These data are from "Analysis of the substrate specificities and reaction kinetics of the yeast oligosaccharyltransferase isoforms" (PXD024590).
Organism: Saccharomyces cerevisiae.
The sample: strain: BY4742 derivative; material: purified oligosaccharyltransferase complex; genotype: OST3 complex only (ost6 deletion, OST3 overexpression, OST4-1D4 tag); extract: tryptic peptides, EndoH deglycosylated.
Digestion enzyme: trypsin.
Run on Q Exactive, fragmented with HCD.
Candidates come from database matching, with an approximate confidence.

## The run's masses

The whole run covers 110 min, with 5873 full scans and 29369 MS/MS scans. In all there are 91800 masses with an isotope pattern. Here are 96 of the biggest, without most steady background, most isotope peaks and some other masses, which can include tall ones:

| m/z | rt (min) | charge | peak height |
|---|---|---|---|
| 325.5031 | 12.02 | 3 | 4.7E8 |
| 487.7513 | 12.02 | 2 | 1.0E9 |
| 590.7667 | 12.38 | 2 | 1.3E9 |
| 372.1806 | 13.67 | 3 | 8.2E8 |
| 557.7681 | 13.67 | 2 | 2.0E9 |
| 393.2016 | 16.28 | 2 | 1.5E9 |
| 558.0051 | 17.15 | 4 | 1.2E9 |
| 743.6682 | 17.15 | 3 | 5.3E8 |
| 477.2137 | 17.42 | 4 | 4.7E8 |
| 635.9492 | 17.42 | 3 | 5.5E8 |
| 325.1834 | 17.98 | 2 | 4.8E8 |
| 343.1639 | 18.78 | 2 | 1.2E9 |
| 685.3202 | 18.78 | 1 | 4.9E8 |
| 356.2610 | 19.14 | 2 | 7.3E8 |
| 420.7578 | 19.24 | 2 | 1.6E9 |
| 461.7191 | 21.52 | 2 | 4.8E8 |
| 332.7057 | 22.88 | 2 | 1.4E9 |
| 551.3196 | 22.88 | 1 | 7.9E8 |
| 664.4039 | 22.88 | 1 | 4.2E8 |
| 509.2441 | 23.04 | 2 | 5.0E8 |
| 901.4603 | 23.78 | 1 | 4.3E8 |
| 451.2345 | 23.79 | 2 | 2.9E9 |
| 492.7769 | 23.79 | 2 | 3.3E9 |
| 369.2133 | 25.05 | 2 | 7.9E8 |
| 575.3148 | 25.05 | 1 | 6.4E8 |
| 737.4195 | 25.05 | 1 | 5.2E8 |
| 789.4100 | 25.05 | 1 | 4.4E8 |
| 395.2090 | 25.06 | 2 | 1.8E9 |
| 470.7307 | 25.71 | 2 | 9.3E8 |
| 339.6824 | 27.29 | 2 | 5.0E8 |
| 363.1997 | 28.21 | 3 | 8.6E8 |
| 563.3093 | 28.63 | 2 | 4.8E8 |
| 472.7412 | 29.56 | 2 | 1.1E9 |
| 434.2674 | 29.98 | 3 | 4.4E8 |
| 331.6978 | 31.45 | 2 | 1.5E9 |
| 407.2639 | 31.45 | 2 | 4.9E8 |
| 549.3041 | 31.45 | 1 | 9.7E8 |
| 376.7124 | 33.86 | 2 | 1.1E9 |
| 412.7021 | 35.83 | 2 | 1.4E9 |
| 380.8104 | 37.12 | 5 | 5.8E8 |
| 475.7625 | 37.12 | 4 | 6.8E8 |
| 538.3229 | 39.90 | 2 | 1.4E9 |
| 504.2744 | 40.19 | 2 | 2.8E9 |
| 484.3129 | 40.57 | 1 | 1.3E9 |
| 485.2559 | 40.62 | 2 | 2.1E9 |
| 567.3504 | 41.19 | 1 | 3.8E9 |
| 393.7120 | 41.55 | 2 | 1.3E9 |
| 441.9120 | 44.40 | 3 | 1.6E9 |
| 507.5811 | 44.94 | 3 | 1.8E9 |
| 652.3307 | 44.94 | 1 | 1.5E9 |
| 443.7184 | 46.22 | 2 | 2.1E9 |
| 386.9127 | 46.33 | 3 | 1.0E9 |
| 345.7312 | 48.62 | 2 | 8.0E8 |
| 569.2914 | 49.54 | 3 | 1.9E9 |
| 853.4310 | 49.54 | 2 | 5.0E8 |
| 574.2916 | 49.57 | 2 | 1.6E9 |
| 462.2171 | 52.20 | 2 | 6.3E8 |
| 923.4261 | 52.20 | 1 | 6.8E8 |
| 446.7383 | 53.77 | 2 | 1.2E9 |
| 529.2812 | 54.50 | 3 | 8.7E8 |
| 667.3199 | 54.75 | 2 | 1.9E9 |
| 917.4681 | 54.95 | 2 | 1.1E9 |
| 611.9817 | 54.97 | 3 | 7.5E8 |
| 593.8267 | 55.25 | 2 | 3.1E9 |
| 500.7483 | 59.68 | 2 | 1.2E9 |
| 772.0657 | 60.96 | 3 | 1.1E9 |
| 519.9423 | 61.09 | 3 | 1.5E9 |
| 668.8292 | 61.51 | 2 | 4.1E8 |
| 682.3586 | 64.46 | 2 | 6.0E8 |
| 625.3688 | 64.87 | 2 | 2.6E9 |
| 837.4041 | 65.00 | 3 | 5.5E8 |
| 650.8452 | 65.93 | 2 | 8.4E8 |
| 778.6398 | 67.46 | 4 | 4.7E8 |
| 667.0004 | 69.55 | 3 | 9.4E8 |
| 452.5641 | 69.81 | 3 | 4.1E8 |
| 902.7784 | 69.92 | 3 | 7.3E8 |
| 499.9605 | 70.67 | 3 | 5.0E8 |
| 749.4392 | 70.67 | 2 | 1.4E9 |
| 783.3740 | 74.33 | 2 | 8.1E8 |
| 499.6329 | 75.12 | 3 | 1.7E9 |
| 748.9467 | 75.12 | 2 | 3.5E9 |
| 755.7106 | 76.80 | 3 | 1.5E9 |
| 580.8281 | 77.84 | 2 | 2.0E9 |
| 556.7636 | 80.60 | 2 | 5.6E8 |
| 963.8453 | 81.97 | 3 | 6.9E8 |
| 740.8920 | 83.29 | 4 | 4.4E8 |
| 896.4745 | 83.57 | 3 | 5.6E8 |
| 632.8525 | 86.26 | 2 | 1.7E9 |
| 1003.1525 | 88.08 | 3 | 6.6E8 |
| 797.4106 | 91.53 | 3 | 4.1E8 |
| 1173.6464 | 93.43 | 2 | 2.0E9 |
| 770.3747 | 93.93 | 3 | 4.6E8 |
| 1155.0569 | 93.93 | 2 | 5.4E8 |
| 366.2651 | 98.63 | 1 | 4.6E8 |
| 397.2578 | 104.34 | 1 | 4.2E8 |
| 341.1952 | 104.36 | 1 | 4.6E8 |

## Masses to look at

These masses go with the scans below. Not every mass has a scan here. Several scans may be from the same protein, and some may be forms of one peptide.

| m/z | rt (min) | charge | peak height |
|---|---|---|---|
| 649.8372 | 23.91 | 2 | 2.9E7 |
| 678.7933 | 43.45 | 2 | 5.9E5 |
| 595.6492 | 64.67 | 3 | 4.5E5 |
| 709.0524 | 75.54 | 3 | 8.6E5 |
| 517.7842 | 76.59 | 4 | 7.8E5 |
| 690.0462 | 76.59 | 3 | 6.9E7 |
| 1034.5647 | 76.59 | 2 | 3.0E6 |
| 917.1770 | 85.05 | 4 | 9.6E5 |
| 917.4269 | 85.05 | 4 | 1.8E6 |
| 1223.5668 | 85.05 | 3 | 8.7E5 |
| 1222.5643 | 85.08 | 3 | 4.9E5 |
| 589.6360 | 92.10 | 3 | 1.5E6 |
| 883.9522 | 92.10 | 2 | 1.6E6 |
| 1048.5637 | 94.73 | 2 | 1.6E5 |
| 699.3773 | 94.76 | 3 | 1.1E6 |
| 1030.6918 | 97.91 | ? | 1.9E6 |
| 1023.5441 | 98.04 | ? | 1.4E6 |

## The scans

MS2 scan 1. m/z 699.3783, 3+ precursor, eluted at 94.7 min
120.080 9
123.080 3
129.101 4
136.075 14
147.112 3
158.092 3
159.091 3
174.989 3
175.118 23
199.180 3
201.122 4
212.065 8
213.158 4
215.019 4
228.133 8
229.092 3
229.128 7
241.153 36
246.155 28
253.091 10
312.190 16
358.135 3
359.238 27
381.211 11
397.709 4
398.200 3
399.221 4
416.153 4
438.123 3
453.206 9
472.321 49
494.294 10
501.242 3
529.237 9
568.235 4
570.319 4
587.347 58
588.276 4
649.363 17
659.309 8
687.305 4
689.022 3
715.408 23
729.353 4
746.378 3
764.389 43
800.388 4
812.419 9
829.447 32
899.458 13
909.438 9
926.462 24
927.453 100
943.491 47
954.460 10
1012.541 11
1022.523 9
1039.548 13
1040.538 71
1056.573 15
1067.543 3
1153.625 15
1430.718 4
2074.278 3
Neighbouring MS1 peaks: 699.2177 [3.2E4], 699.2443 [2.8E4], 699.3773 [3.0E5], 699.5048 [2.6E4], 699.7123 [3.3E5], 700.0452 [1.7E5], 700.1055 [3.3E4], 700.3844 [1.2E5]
Peak labels:
| m/z | ion |
|---|---|
| 136.075 | immonium Y |
| 158.092 | y1-NH3 |
| 175.118 | y1 |
| 201.122 | int. SL |
| 213.158 | a2 |
| 228.133 | int. LN |
| 229.092 | int. NN |
| 229.128 | y2-NH3 |
| 241.153 | b2 |
| 246.155 | y2 |
| 253.091 | int. HD |
| 312.190 | b3 |
| 358.135 | int. NQD |
| 359.238 | y3 |
| 381.211 | b4-H2O |
| 399.221 | b4 |
| 416.153 | int. HDY |
| 453.206 | int. SLHD |
| 472.321 | y4 |
| 494.294 | b5-H2O |
| 529.237 | int. LHDY |
| 570.319 | y5-NH3 |
| 587.347 | y5 |
| 649.363 | b6 |
| 715.408 | y6 |
| 746.378 | b7-H2O |
| 764.389 | b7 |
| 812.419 | y7-NH3 |
| 829.447 | y7 |
| 899.458 | a8 |
| 909.438 | b8-H2O |
| 926.462 | y8-NH3 |
| 927.453 | b8 |
| 943.491 | y8 |
| 1012.541 | a9 |
| 1022.523 | b9-H2O |
| 1039.548 | y9-NH3 |
| 1040.538 | b9 |
| 1056.573 | y9 |
| 1153.625 | b10 |
| 1430.718 | y12-NH3 |
Top hit: (fo)-VLASLHDYILNNQDLIAR
Chance of being right: 90%

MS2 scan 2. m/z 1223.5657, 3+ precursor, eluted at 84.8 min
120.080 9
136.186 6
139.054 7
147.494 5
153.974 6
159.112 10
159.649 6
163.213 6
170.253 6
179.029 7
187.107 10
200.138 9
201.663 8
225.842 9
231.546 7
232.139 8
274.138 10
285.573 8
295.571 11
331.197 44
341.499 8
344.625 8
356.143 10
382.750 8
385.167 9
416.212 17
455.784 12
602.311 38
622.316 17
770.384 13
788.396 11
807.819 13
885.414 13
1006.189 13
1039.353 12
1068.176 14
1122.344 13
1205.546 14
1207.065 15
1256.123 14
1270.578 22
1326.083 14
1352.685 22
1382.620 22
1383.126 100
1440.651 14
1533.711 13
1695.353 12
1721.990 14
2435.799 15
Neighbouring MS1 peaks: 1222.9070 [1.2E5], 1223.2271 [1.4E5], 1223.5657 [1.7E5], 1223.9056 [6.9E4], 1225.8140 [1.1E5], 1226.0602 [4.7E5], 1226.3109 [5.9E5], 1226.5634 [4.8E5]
Peak labels:
| m/z | ion |
|---|---|
| 120.080 | immonium F |
| 159.112 | a2 |
| 187.107 | b2 |
| 274.138 | b3 |
| 331.197 | y3 |
| 356.143 | int. PEE |
| 416.212 | int. STNI |
| 602.311 | b6 |
| 622.316 | y6 |
| 770.384 | b7-H2O |
| 788.396 | b7 |
| 885.414 | b8-NH3 |
| 1205.546 | y21(2+) |
| 1326.083 | y23-NH3(2+) |
| 1352.685 | y13 |
| 1383.126 | y24(2+) |
Top hit: SVSTNIWNPEEPN(deam)FIQC(cam)HC(cam)PATGQYLGSFPSK with an M+2 precursor
Chance of being right: 65%
Other possibilities: SVSTNIWNPEEPNFIQ(deam)C(cam)HC(cam)PATGQYLGSFPSK with an M+2 precursor (prob. 20%)

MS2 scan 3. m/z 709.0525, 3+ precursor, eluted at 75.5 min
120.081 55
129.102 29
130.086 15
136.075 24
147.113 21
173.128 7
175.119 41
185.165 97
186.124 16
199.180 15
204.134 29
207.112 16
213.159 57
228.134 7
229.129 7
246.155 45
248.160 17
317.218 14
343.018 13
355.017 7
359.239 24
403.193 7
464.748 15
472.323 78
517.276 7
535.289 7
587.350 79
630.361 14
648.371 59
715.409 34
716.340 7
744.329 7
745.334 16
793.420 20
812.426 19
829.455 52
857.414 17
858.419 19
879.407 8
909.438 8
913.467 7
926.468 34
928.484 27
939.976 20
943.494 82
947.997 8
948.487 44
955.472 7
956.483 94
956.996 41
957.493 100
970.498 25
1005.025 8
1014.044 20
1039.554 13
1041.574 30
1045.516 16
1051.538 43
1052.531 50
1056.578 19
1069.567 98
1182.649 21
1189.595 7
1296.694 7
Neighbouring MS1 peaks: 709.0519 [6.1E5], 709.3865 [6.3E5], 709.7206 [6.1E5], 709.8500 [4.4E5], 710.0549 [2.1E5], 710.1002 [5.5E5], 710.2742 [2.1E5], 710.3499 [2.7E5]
Compared with scan 1, the neutral mass is about 29.02 Da heavier. Shared peaks include scan 1's y2, y3, y4, y5, y6, y7, y8 and y9. Moved by the same mass: that scan's b7 to 793.420, b8 to 956.483, b9 to 1069.567, b10 to 1182.649.
Peak labels:
| m/z | ion |
|---|---|
| 136.075 | immonium Y |
| 175.119 | y1 |
| 185.165 | a2 |
| 213.159 | b2 |
| 228.134 | int. LN |
| 229.129 | y2-NH3 |
| 246.155 | y2 |
| 359.239 | y3 |
| 472.323 | y4 |
| 535.289 | b9(2+) |
| 587.350 | y5 |
| 715.409 | y6 |
| 793.420 | b7 |
| 812.426 | y7-NH3 |
| 829.455 | y7 |
| 926.468 | y8-NH3 |
| 928.484 | a8 |
| 943.494 | y8 |
| 947.997 | y16-H2O(2+) |
| 948.487 | y16-NH3(2+) |
| 956.483 | b8 |
| 956.996 | y16(2+) |
| 957.493 | b8 isotope |
| 1005.025 | y17-NH3(2+) |
| 1039.554 | y9-NH3 |
| 1041.574 | a9 |
| 1056.578 | y9 |
| 1069.567 | b9 |
| 1182.649 | b10 |
| 1296.694 | b11 |
Top hit: VLASLH(cam)DYILNNQDLIAR
Chance of being right: 60%
Other possibilities: VLASLHD(cam)YILNNQDLIAR (prob. 10%)

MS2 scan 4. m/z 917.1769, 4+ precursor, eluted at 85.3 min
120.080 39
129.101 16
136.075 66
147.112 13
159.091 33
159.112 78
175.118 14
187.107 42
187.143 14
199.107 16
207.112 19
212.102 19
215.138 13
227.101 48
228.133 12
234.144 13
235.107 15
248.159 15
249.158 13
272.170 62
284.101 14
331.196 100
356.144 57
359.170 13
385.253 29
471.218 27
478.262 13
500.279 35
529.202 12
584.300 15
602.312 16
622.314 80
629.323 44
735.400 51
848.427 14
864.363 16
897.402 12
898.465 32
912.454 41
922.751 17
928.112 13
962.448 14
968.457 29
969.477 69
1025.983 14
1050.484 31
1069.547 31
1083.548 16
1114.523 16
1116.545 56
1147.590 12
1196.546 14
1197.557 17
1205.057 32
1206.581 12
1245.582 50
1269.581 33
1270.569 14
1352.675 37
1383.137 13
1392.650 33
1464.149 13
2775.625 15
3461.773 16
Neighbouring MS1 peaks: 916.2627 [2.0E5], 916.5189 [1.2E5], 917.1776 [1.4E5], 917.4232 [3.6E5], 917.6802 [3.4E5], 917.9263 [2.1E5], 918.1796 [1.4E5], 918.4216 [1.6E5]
Peak labels:
| m/z | ion |
|---|---|
| 120.080 | immonium F |
| 129.101 | y1-H2O |
| 136.075 | immonium Y |
| 147.112 | y1 |
| 159.091 | immonium W |
| 159.112 | a2 |
| 187.107 | b2 |
| 199.107 | int. PE-CO |
| 207.112 | int. SF-CO |
| 212.102 | int. NP |
| 227.101 | int. PE |
| 228.133 | int. NI |
| 234.144 | y2 |
| 235.107 | int. SF |
| 331.196 | y3 |
| 356.144 | int. PEE |
| 359.170 | int. PNF |
| 471.218 | b5-H2O |
| 478.262 | y4 |
| 584.300 | b6-H2O |
| 602.312 | b6 |
| 622.314 | y6 |
| 735.400 | y7 |
| 898.465 | y8 |
| 1025.983 | y18(2+) |
| 1083.548 | y10 |
| 1196.546 | y21-NH3(2+) |
| 1205.057 | y21(2+) |
| 1269.581 | y22(2+) |
| 1352.675 | y13 |
Top hit: SVSTNIWNPEEPNFIQC(cam)HC(cam)PATGQYLGSFPSK
Chance of being right: 90%

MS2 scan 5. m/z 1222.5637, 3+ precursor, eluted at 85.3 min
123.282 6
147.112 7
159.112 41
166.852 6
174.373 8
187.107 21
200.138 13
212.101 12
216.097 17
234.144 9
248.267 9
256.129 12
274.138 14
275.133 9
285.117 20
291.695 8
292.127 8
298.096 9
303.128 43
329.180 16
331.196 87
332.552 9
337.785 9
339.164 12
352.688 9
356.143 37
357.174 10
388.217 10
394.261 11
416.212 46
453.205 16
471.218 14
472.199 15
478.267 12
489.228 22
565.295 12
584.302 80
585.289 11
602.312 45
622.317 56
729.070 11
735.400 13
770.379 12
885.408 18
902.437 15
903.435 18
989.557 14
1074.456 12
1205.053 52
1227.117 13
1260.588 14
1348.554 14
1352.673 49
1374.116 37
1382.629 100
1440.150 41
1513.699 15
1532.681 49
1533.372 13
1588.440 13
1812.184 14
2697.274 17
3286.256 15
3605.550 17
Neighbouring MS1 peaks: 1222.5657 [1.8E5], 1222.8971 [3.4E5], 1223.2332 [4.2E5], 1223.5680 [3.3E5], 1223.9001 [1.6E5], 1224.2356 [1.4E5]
The same neutral mass as scan 4, in a different charge state and at about the same time. Shared peaks include scan 4's y1, y2, y3, y4, y6, y7, y13 and y21(2+).
Peak labels:
| m/z | ion |
|---|---|
| 147.112 | y1 |
| 159.112 | a2 |
| 187.107 | b2 |
| 212.101 | int. NP |
| 216.097 | int. TN |
| 234.144 | y2 |
| 256.129 | b3-H2O |
| 274.138 | b3 |
| 285.117 | int. STN-H2O |
| 292.127 | int. QY |
| 298.096 | int. C(cam)H |
| 303.128 | int. STN |
| 329.180 | int. TNI |
| 331.196 | y3 |
| 356.143 | int. PEE |
| 357.174 | b4-H2O |
| 416.212 | int. STNI |
| 471.218 | b5-H2O |
| 472.199 | b5-NH3 |
| 478.267 | y4 |
| 489.228 | b5 |
| 565.295 | y5 |
| 584.302 | b6-H2O |
| 585.289 | b6-NH3 |
| 602.312 | b6 |
| 622.317 | y6 |
| 735.400 | y7 |
| 770.379 | b7-H2O |
| 885.408 | b8-NH3 |
| 902.437 | b8 |
| 1205.053 | y21(2+) |
| 1352.673 | y13 |
| 1374.116 | y24-NH3(2+) |
| 1382.629 | y24(2+) |
| 1532.681 | y26(2+) |
Top hit: SVSTNIWNPEEPNFIQC(cam)HC(cam)PATGQYLGSFPSK
Chance of being right: 90%

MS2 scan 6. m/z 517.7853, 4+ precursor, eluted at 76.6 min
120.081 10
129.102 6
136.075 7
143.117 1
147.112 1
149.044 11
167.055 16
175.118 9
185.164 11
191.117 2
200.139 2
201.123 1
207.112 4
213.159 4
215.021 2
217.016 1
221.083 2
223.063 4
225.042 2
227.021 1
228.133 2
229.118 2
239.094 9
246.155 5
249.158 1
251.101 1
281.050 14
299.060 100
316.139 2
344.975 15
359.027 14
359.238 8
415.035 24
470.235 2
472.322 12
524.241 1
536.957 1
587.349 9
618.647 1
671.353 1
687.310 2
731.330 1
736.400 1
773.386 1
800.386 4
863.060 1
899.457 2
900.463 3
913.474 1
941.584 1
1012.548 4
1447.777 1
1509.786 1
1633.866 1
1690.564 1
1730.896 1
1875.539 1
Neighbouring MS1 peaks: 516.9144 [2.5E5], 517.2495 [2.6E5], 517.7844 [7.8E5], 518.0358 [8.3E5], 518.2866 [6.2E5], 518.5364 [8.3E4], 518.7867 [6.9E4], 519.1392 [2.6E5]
Compared with scan 1, the neutral mass is about 28.00 Da lighter. Recurring here: that scan's y1, y2, y3, y4 and y5. Moved by the same mass: scan 1's b2 to 213.159, b7 to 736.400, b8 to 899.457, b9 to 1012.548.
Peak labels:
| m/z | ion |
|---|---|
| 136.075 | immonium Y |
| 175.118 | y1 |
| 185.164 | a2 |
| 213.159 | b2 |
| 246.155 | y2 |
| 359.238 | y3 |
| 470.235 | int. LNNQ |
| 472.322 | y4 |
| 587.349 | y5 |
| 736.400 | b7 |
| 899.457 | b8 |
| 1012.548 | b9 |
Top hit: VLASLHDYILNNQDLIAR
Chance of being right: 99%

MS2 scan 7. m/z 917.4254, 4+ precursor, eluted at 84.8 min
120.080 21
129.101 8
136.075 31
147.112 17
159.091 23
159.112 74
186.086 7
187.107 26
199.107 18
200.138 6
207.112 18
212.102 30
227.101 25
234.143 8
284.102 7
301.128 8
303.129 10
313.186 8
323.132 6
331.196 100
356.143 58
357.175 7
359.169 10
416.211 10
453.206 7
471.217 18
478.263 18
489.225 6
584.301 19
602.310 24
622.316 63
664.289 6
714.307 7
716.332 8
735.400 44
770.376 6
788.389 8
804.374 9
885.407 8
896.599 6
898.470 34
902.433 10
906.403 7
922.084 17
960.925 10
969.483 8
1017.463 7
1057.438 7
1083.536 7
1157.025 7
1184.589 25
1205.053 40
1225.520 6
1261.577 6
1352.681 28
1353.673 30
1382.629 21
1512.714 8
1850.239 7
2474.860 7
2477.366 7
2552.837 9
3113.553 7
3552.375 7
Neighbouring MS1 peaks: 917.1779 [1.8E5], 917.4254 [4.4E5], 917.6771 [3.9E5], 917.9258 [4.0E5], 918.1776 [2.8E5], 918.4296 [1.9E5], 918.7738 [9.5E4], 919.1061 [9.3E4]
Peak labels:
| m/z | ion |
|---|---|
| 120.080 | immonium F |
| 129.101 | y1-H2O |
| 136.075 | immonium Y |
| 147.112 | y1 |
| 159.091 | immonium W |
| 159.112 | a2 |
| 186.086 | int. GQ |
| 187.107 | b2 |
| 199.107 | int. PE-CO |
| 212.102 | int. NP |
| 227.101 | int. PE |
| 234.143 | y2 |
| 301.128 | int. WN |
| 303.129 | int. STN |
| 313.186 | y3-H2O |
| 331.196 | y3 |
| 356.143 | int. PEE |
| 357.175 | b4-H2O |
| 359.169 | int. PNF |
| 416.211 | int. STNI |
| 471.217 | b5-H2O |
| 478.263 | y4 |
| 489.225 | b5 |
| 584.301 | b6-H2O |
| 602.310 | b6 |
| 622.316 | y6 |
| 714.307 | int. PEEPNF |
| 735.400 | y7 |
| 770.376 | b7-H2O |
| 788.389 | b7 |
| 885.407 | b8-NH3 |
| 898.470 | y8 |
| 902.433 | b8 |
| 922.084 | y24(3+) |
| 960.925 | y17-NH3(2+) |
| 1017.463 | y18-NH3(2+) |
| 1083.536 | y10 |
| 1184.589 | y11 |
| 1205.053 | y21(2+) |
| 1352.681 | y13 |
| 1353.673 | y13 isotope |
| 1382.629 | y24(2+) |
| 1512.714 | y14 |
Top hit: SVSTNIWNPEEPNFIQC(cam)HC(cam)PATGQYLGSFPSK with an M+1 precursor
Chance of being right: 99%

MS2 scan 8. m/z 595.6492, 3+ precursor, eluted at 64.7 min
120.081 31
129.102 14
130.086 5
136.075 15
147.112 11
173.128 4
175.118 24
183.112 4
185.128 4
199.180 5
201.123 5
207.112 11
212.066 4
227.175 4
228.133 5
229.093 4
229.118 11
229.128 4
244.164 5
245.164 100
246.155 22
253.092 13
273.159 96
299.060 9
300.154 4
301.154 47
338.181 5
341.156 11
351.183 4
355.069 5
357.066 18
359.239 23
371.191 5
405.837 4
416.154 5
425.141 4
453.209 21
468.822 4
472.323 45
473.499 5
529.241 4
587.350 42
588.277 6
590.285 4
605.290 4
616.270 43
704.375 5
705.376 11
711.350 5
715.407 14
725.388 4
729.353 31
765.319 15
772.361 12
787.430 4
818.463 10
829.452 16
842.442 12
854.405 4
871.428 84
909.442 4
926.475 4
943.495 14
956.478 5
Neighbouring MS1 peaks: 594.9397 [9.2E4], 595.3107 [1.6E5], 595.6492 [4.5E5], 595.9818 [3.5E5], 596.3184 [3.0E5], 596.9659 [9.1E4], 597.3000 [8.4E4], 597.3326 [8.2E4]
Compared with scan 6, this peptide measures about 283.19 Da lighter. The peaks in common include that scan's y1, y2, y3, y4 and y5. Moved by the same mass: scan 6's b7 to 453.209 (b4 here), b8 to 616.270 (b5 here), b9 to 729.353 (b6 here).
Peak labels:
| m/z | ion |
|---|---|
| 136.075 | immonium Y |
| 173.128 | a2 |
| 175.118 | y1 |
| 183.112 | b2-H2O |
| 201.123 | b2 |
| 229.128 | y2-NH3 |
| 246.155 | y2 |
| 338.181 | b3 |
| 359.239 | y3 |
| 416.154 | int. HDY |
| 453.209 | b4 |
| 472.323 | y4 |
| 529.241 | int. LHDY |
| 587.350 | y5 |
| 588.277 | a5 |
| 616.270 | b5 |
| 711.350 | b6-H2O |
| 715.407 | y6 |
| 729.353 | b6 |
| 829.452 | y7 |
| 842.442 | b7 |
| 943.495 | y8 |
| 956.478 | b8 |
Top hit: SLHDYILNNQDLIAR
Chance of being right: 99%

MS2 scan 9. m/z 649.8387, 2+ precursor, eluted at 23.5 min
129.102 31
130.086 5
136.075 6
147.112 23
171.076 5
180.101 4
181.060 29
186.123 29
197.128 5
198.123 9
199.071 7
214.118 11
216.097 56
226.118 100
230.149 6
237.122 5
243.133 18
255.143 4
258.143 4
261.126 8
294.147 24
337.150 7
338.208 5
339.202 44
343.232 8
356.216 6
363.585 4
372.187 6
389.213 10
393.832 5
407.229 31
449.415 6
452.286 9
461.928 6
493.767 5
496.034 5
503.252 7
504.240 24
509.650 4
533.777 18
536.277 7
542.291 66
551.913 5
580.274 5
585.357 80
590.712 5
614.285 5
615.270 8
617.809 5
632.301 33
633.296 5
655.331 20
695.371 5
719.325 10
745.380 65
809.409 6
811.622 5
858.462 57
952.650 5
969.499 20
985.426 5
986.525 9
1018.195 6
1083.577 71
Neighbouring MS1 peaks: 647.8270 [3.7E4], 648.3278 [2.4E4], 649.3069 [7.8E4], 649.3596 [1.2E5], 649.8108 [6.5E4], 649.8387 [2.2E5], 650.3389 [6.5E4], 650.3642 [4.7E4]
Peak labels:
| m/z | ion |
|---|---|
| 129.102 | y1-H2O |
| 130.086 | y1-NH3 |
| 147.112 | y1 |
| 198.123 | int. QP-CO |
| 199.071 | b2-NH3 |
| 216.097 | b2 |
| 226.118 | int. QP |
| 258.143 | y2-NH3 |
| 339.202 | int. PQI |
| 372.187 | y3-NH3 |
| 389.213 | y3 |
| 452.286 | int. PQII |
| 493.767 | y8(2+) |
| 504.240 | y4 |
| 533.777 | y9-NH3(2+) |
| 536.277 | b5-H2O |
| 542.291 | y9(2+) |
| 614.285 | y5-H2O |
| 615.270 | y5-NH3 |
| 632.301 | y5 |
| 695.371 | int. PQIIQD |
| 745.380 | y6 |
| 858.462 | y7 |
| 969.499 | y8-NH3 |
| 986.525 | y8 |
| 1083.577 | y9 |
Top hit: SQPQIIQDNQK
Chance of being right: 99%

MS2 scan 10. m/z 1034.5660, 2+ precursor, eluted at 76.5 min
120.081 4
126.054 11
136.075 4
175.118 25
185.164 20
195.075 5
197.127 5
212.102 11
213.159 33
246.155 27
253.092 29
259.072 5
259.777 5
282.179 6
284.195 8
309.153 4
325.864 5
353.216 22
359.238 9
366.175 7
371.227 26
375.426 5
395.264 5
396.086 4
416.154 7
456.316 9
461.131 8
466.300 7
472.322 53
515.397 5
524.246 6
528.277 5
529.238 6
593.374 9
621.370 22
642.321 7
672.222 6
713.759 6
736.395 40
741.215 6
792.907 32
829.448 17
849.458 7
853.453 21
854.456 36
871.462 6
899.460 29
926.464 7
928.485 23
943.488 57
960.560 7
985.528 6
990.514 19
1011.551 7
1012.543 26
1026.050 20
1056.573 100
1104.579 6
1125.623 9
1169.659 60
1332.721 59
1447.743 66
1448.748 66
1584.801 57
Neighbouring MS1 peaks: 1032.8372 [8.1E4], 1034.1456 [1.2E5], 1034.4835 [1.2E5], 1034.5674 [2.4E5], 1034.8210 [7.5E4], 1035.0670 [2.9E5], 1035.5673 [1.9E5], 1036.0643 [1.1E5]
The same neutral mass as scan 6, at another charge and at about the same time. The peaks in common include that scan's b2, b7, b8, b9, y1, y2, y3 and y4.
Peak labels:
| m/z | ion |
|---|---|
| 136.075 | immonium Y |
| 175.118 | y1 |
| 185.164 | a2 |
| 213.159 | b2 |
| 246.155 | y2 |
| 253.092 | int. HD |
| 284.195 | b3 |
| 353.216 | b4-H2O |
| 359.238 | y3 |
| 366.175 | int. LHD |
| 371.227 | b4 |
| 416.154 | int. HDY |
| 466.300 | b5-H2O |
| 472.322 | y4 |
| 529.238 | int. LHDY |
| 593.374 | a6 |
| 621.370 | b6 |
| 736.395 | b7 |
| 792.907 | y13(2+) |
| 829.448 | y7 |
| 871.462 | a8 |
| 899.460 | b8 |
| 926.464 | y8-NH3 |
| 928.485 | y16(2+) |
| 943.488 | y8 |
| 1012.543 | b9 |
| 1026.050 | p-NH3(2+) |
| 1056.573 | y9 |
| 1125.623 | b10 |
| 1169.659 | y10 |
| 1332.721 | y11 |
| 1447.743 | y12 |
| 1448.748 | y12 isotope |
| 1584.801 | y13 |
Top hit: VLASLHDYILNNQDLIAR
Chance of being right: 99%

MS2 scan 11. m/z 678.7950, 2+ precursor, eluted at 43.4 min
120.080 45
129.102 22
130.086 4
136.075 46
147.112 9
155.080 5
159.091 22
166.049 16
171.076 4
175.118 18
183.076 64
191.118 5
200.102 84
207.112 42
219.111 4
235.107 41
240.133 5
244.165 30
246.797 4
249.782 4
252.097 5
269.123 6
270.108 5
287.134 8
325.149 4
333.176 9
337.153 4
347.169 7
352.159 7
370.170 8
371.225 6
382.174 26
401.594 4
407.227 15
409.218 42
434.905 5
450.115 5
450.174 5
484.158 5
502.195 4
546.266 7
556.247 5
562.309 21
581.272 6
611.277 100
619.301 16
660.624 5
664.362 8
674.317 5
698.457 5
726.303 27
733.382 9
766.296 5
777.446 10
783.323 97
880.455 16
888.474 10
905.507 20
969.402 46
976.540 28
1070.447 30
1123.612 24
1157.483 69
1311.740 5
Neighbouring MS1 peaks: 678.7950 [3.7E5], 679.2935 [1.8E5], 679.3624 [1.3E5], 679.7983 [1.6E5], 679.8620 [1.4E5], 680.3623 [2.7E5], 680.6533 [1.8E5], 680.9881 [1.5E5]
Peak labels:
| m/z | ion |
|---|---|
| 120.080 | immonium F |
| 159.091 | immonium W |
| 175.118 | y1 |
| 183.076 | b2-NH3 |
| 200.102 | b2 |
| 207.112 | int. FS-CO |
| 235.107 | int. FS |
| 269.123 | b3-H2O |
| 270.108 | b3-NH3 |
| 287.134 | b3 |
| 370.170 | b4-H2O |
| 409.218 | y3 |
| 556.247 | b5-H2O |
| 611.277 | y5 |
| 726.303 | y6 |
| 766.296 | y7-NH3 |
| 783.323 | y7 |
| 969.402 | y8 |
| 1070.447 | y9 |
| 1157.483 | y10 |
Top hit: AQSTWGN(deam)SDFSR
Chance of being right: 99%

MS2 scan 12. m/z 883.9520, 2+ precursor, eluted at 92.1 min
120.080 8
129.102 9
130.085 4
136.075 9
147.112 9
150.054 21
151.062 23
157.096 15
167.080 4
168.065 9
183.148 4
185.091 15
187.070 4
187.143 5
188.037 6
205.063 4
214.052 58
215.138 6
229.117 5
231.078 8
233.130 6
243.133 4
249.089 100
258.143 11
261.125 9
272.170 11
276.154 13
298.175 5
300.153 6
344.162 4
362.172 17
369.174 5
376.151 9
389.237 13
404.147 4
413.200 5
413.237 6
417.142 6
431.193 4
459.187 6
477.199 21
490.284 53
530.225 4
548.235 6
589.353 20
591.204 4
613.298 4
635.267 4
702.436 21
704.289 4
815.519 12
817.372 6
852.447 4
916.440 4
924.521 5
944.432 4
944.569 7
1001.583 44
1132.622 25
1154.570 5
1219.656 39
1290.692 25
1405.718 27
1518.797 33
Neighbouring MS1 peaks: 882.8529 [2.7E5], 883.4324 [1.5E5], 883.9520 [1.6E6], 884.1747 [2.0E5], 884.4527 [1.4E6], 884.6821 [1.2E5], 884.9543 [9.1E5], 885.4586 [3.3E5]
Peak labels:
| m/z | ion |
|---|---|
| 129.102 | y1-H2O |
| 130.085 | y1-NH3 |
| 147.112 | y1 |
| 185.091 | b2-CH4SO |
| 187.070 | int. DA |
| 187.143 | int. TL-CO |
| 215.138 | int. TL |
| 229.117 | int. LD |
| 231.078 | b2-H2O |
| 233.130 | int. M(ox)L-CO |
| 243.133 | int. EI |
| 249.089 | b2 |
| 258.143 | y2-H2O |
| 261.125 | int. M(ox)L |
| 276.154 | y2 |
| 298.175 | b3-CH4SO |
| 300.153 | int. LDA |
| 344.162 | b3-H2O |
| 362.172 | b3 |
| 376.151 | int. M(ox)LD |
| 389.237 | y3 |
| 413.200 | b4-CH4SO |
| 413.237 | int. GEIL |
| 431.193 | int. MGEI |
| 459.187 | b4-H2O |
| 477.199 | b4 |
| 490.284 | y4 |
| 530.225 | b5-H2O |
| 548.235 | b5 |
| 589.353 | y5 |
| 635.267 | b6 |
| 702.436 | y6 |
| 815.519 | y7 |
| 944.569 | y8 |
| 1001.583 | y9 |
| 1132.622 | y10 |
| 1219.656 | y11 |
| 1290.692 | y12 |
| 1405.718 | y13 |
| 1518.797 | y14 |
Top hit: TM(ox)LDASMGEILVTLEK
Chance of being right: 99%

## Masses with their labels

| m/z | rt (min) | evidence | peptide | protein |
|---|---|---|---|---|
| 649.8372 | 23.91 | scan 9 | SQPQIIQDNQK | MSC7 |
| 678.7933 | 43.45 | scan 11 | AQSTWGN(deam)SDFSR | MSC7 |
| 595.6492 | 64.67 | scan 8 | SLHDYILNNQDLIAR | MSC7 |
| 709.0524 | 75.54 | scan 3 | VLASLH(cam)DYILNNQDLIAR (uncertain) | MSC7, if the peptide is right |
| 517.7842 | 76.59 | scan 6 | VLASLHDYILNNQDLIAR | MSC7 |
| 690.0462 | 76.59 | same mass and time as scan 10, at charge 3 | VLASLHDYILNNQDLIAR | MSC7 |
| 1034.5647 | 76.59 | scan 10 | VLASLHDYILNNQDLIAR | MSC7 |
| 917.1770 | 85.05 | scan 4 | SVSTNIWNPEEPNFIQC(cam)HC(cam)PATGQYLGSFPSK | MSC7 |
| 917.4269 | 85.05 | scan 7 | SVSTNIWNPEEPNFIQC(cam)HC(cam)PATGQYLGSFPSK with an M+1 precursor | MSC7 |
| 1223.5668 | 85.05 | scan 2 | SVSTNIWNPEEPN(deam)FIQC(cam)HC(cam)PATGQYLGSFPSK with an M+2 precursor (uncertain) | MSC7 |
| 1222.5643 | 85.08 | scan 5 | SVSTNIWNPEEPNFIQC(cam)HC(cam)PATGQYLGSFPSK | MSC7 |
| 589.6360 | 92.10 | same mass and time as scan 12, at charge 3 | TM(ox)LDASMGEILVTLEK | MSC7 |
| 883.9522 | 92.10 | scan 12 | TM(ox)LDASMGEILVTLEK | MSC7 |
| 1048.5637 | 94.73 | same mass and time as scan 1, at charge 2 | (fo)-VLASLHDYILNNQDLIAR | MSC7 |
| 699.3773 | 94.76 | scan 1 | (fo)-VLASLHDYILNNQDLIAR | MSC7 |
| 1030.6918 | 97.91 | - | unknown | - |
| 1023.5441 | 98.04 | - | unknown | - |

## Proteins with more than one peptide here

- Scans 1, 2, 4, 5, 6, 7, 8, 9, 10, 11 and 12: 6 peptides of Putative aldehyde dehydrogenase-like protein YHR039C (MSC7, P38694). These scans cover residues 35-45, 98-129, 144-155, 159-176 and 185-200 of its 644 residues. Scan 3 may belong here too.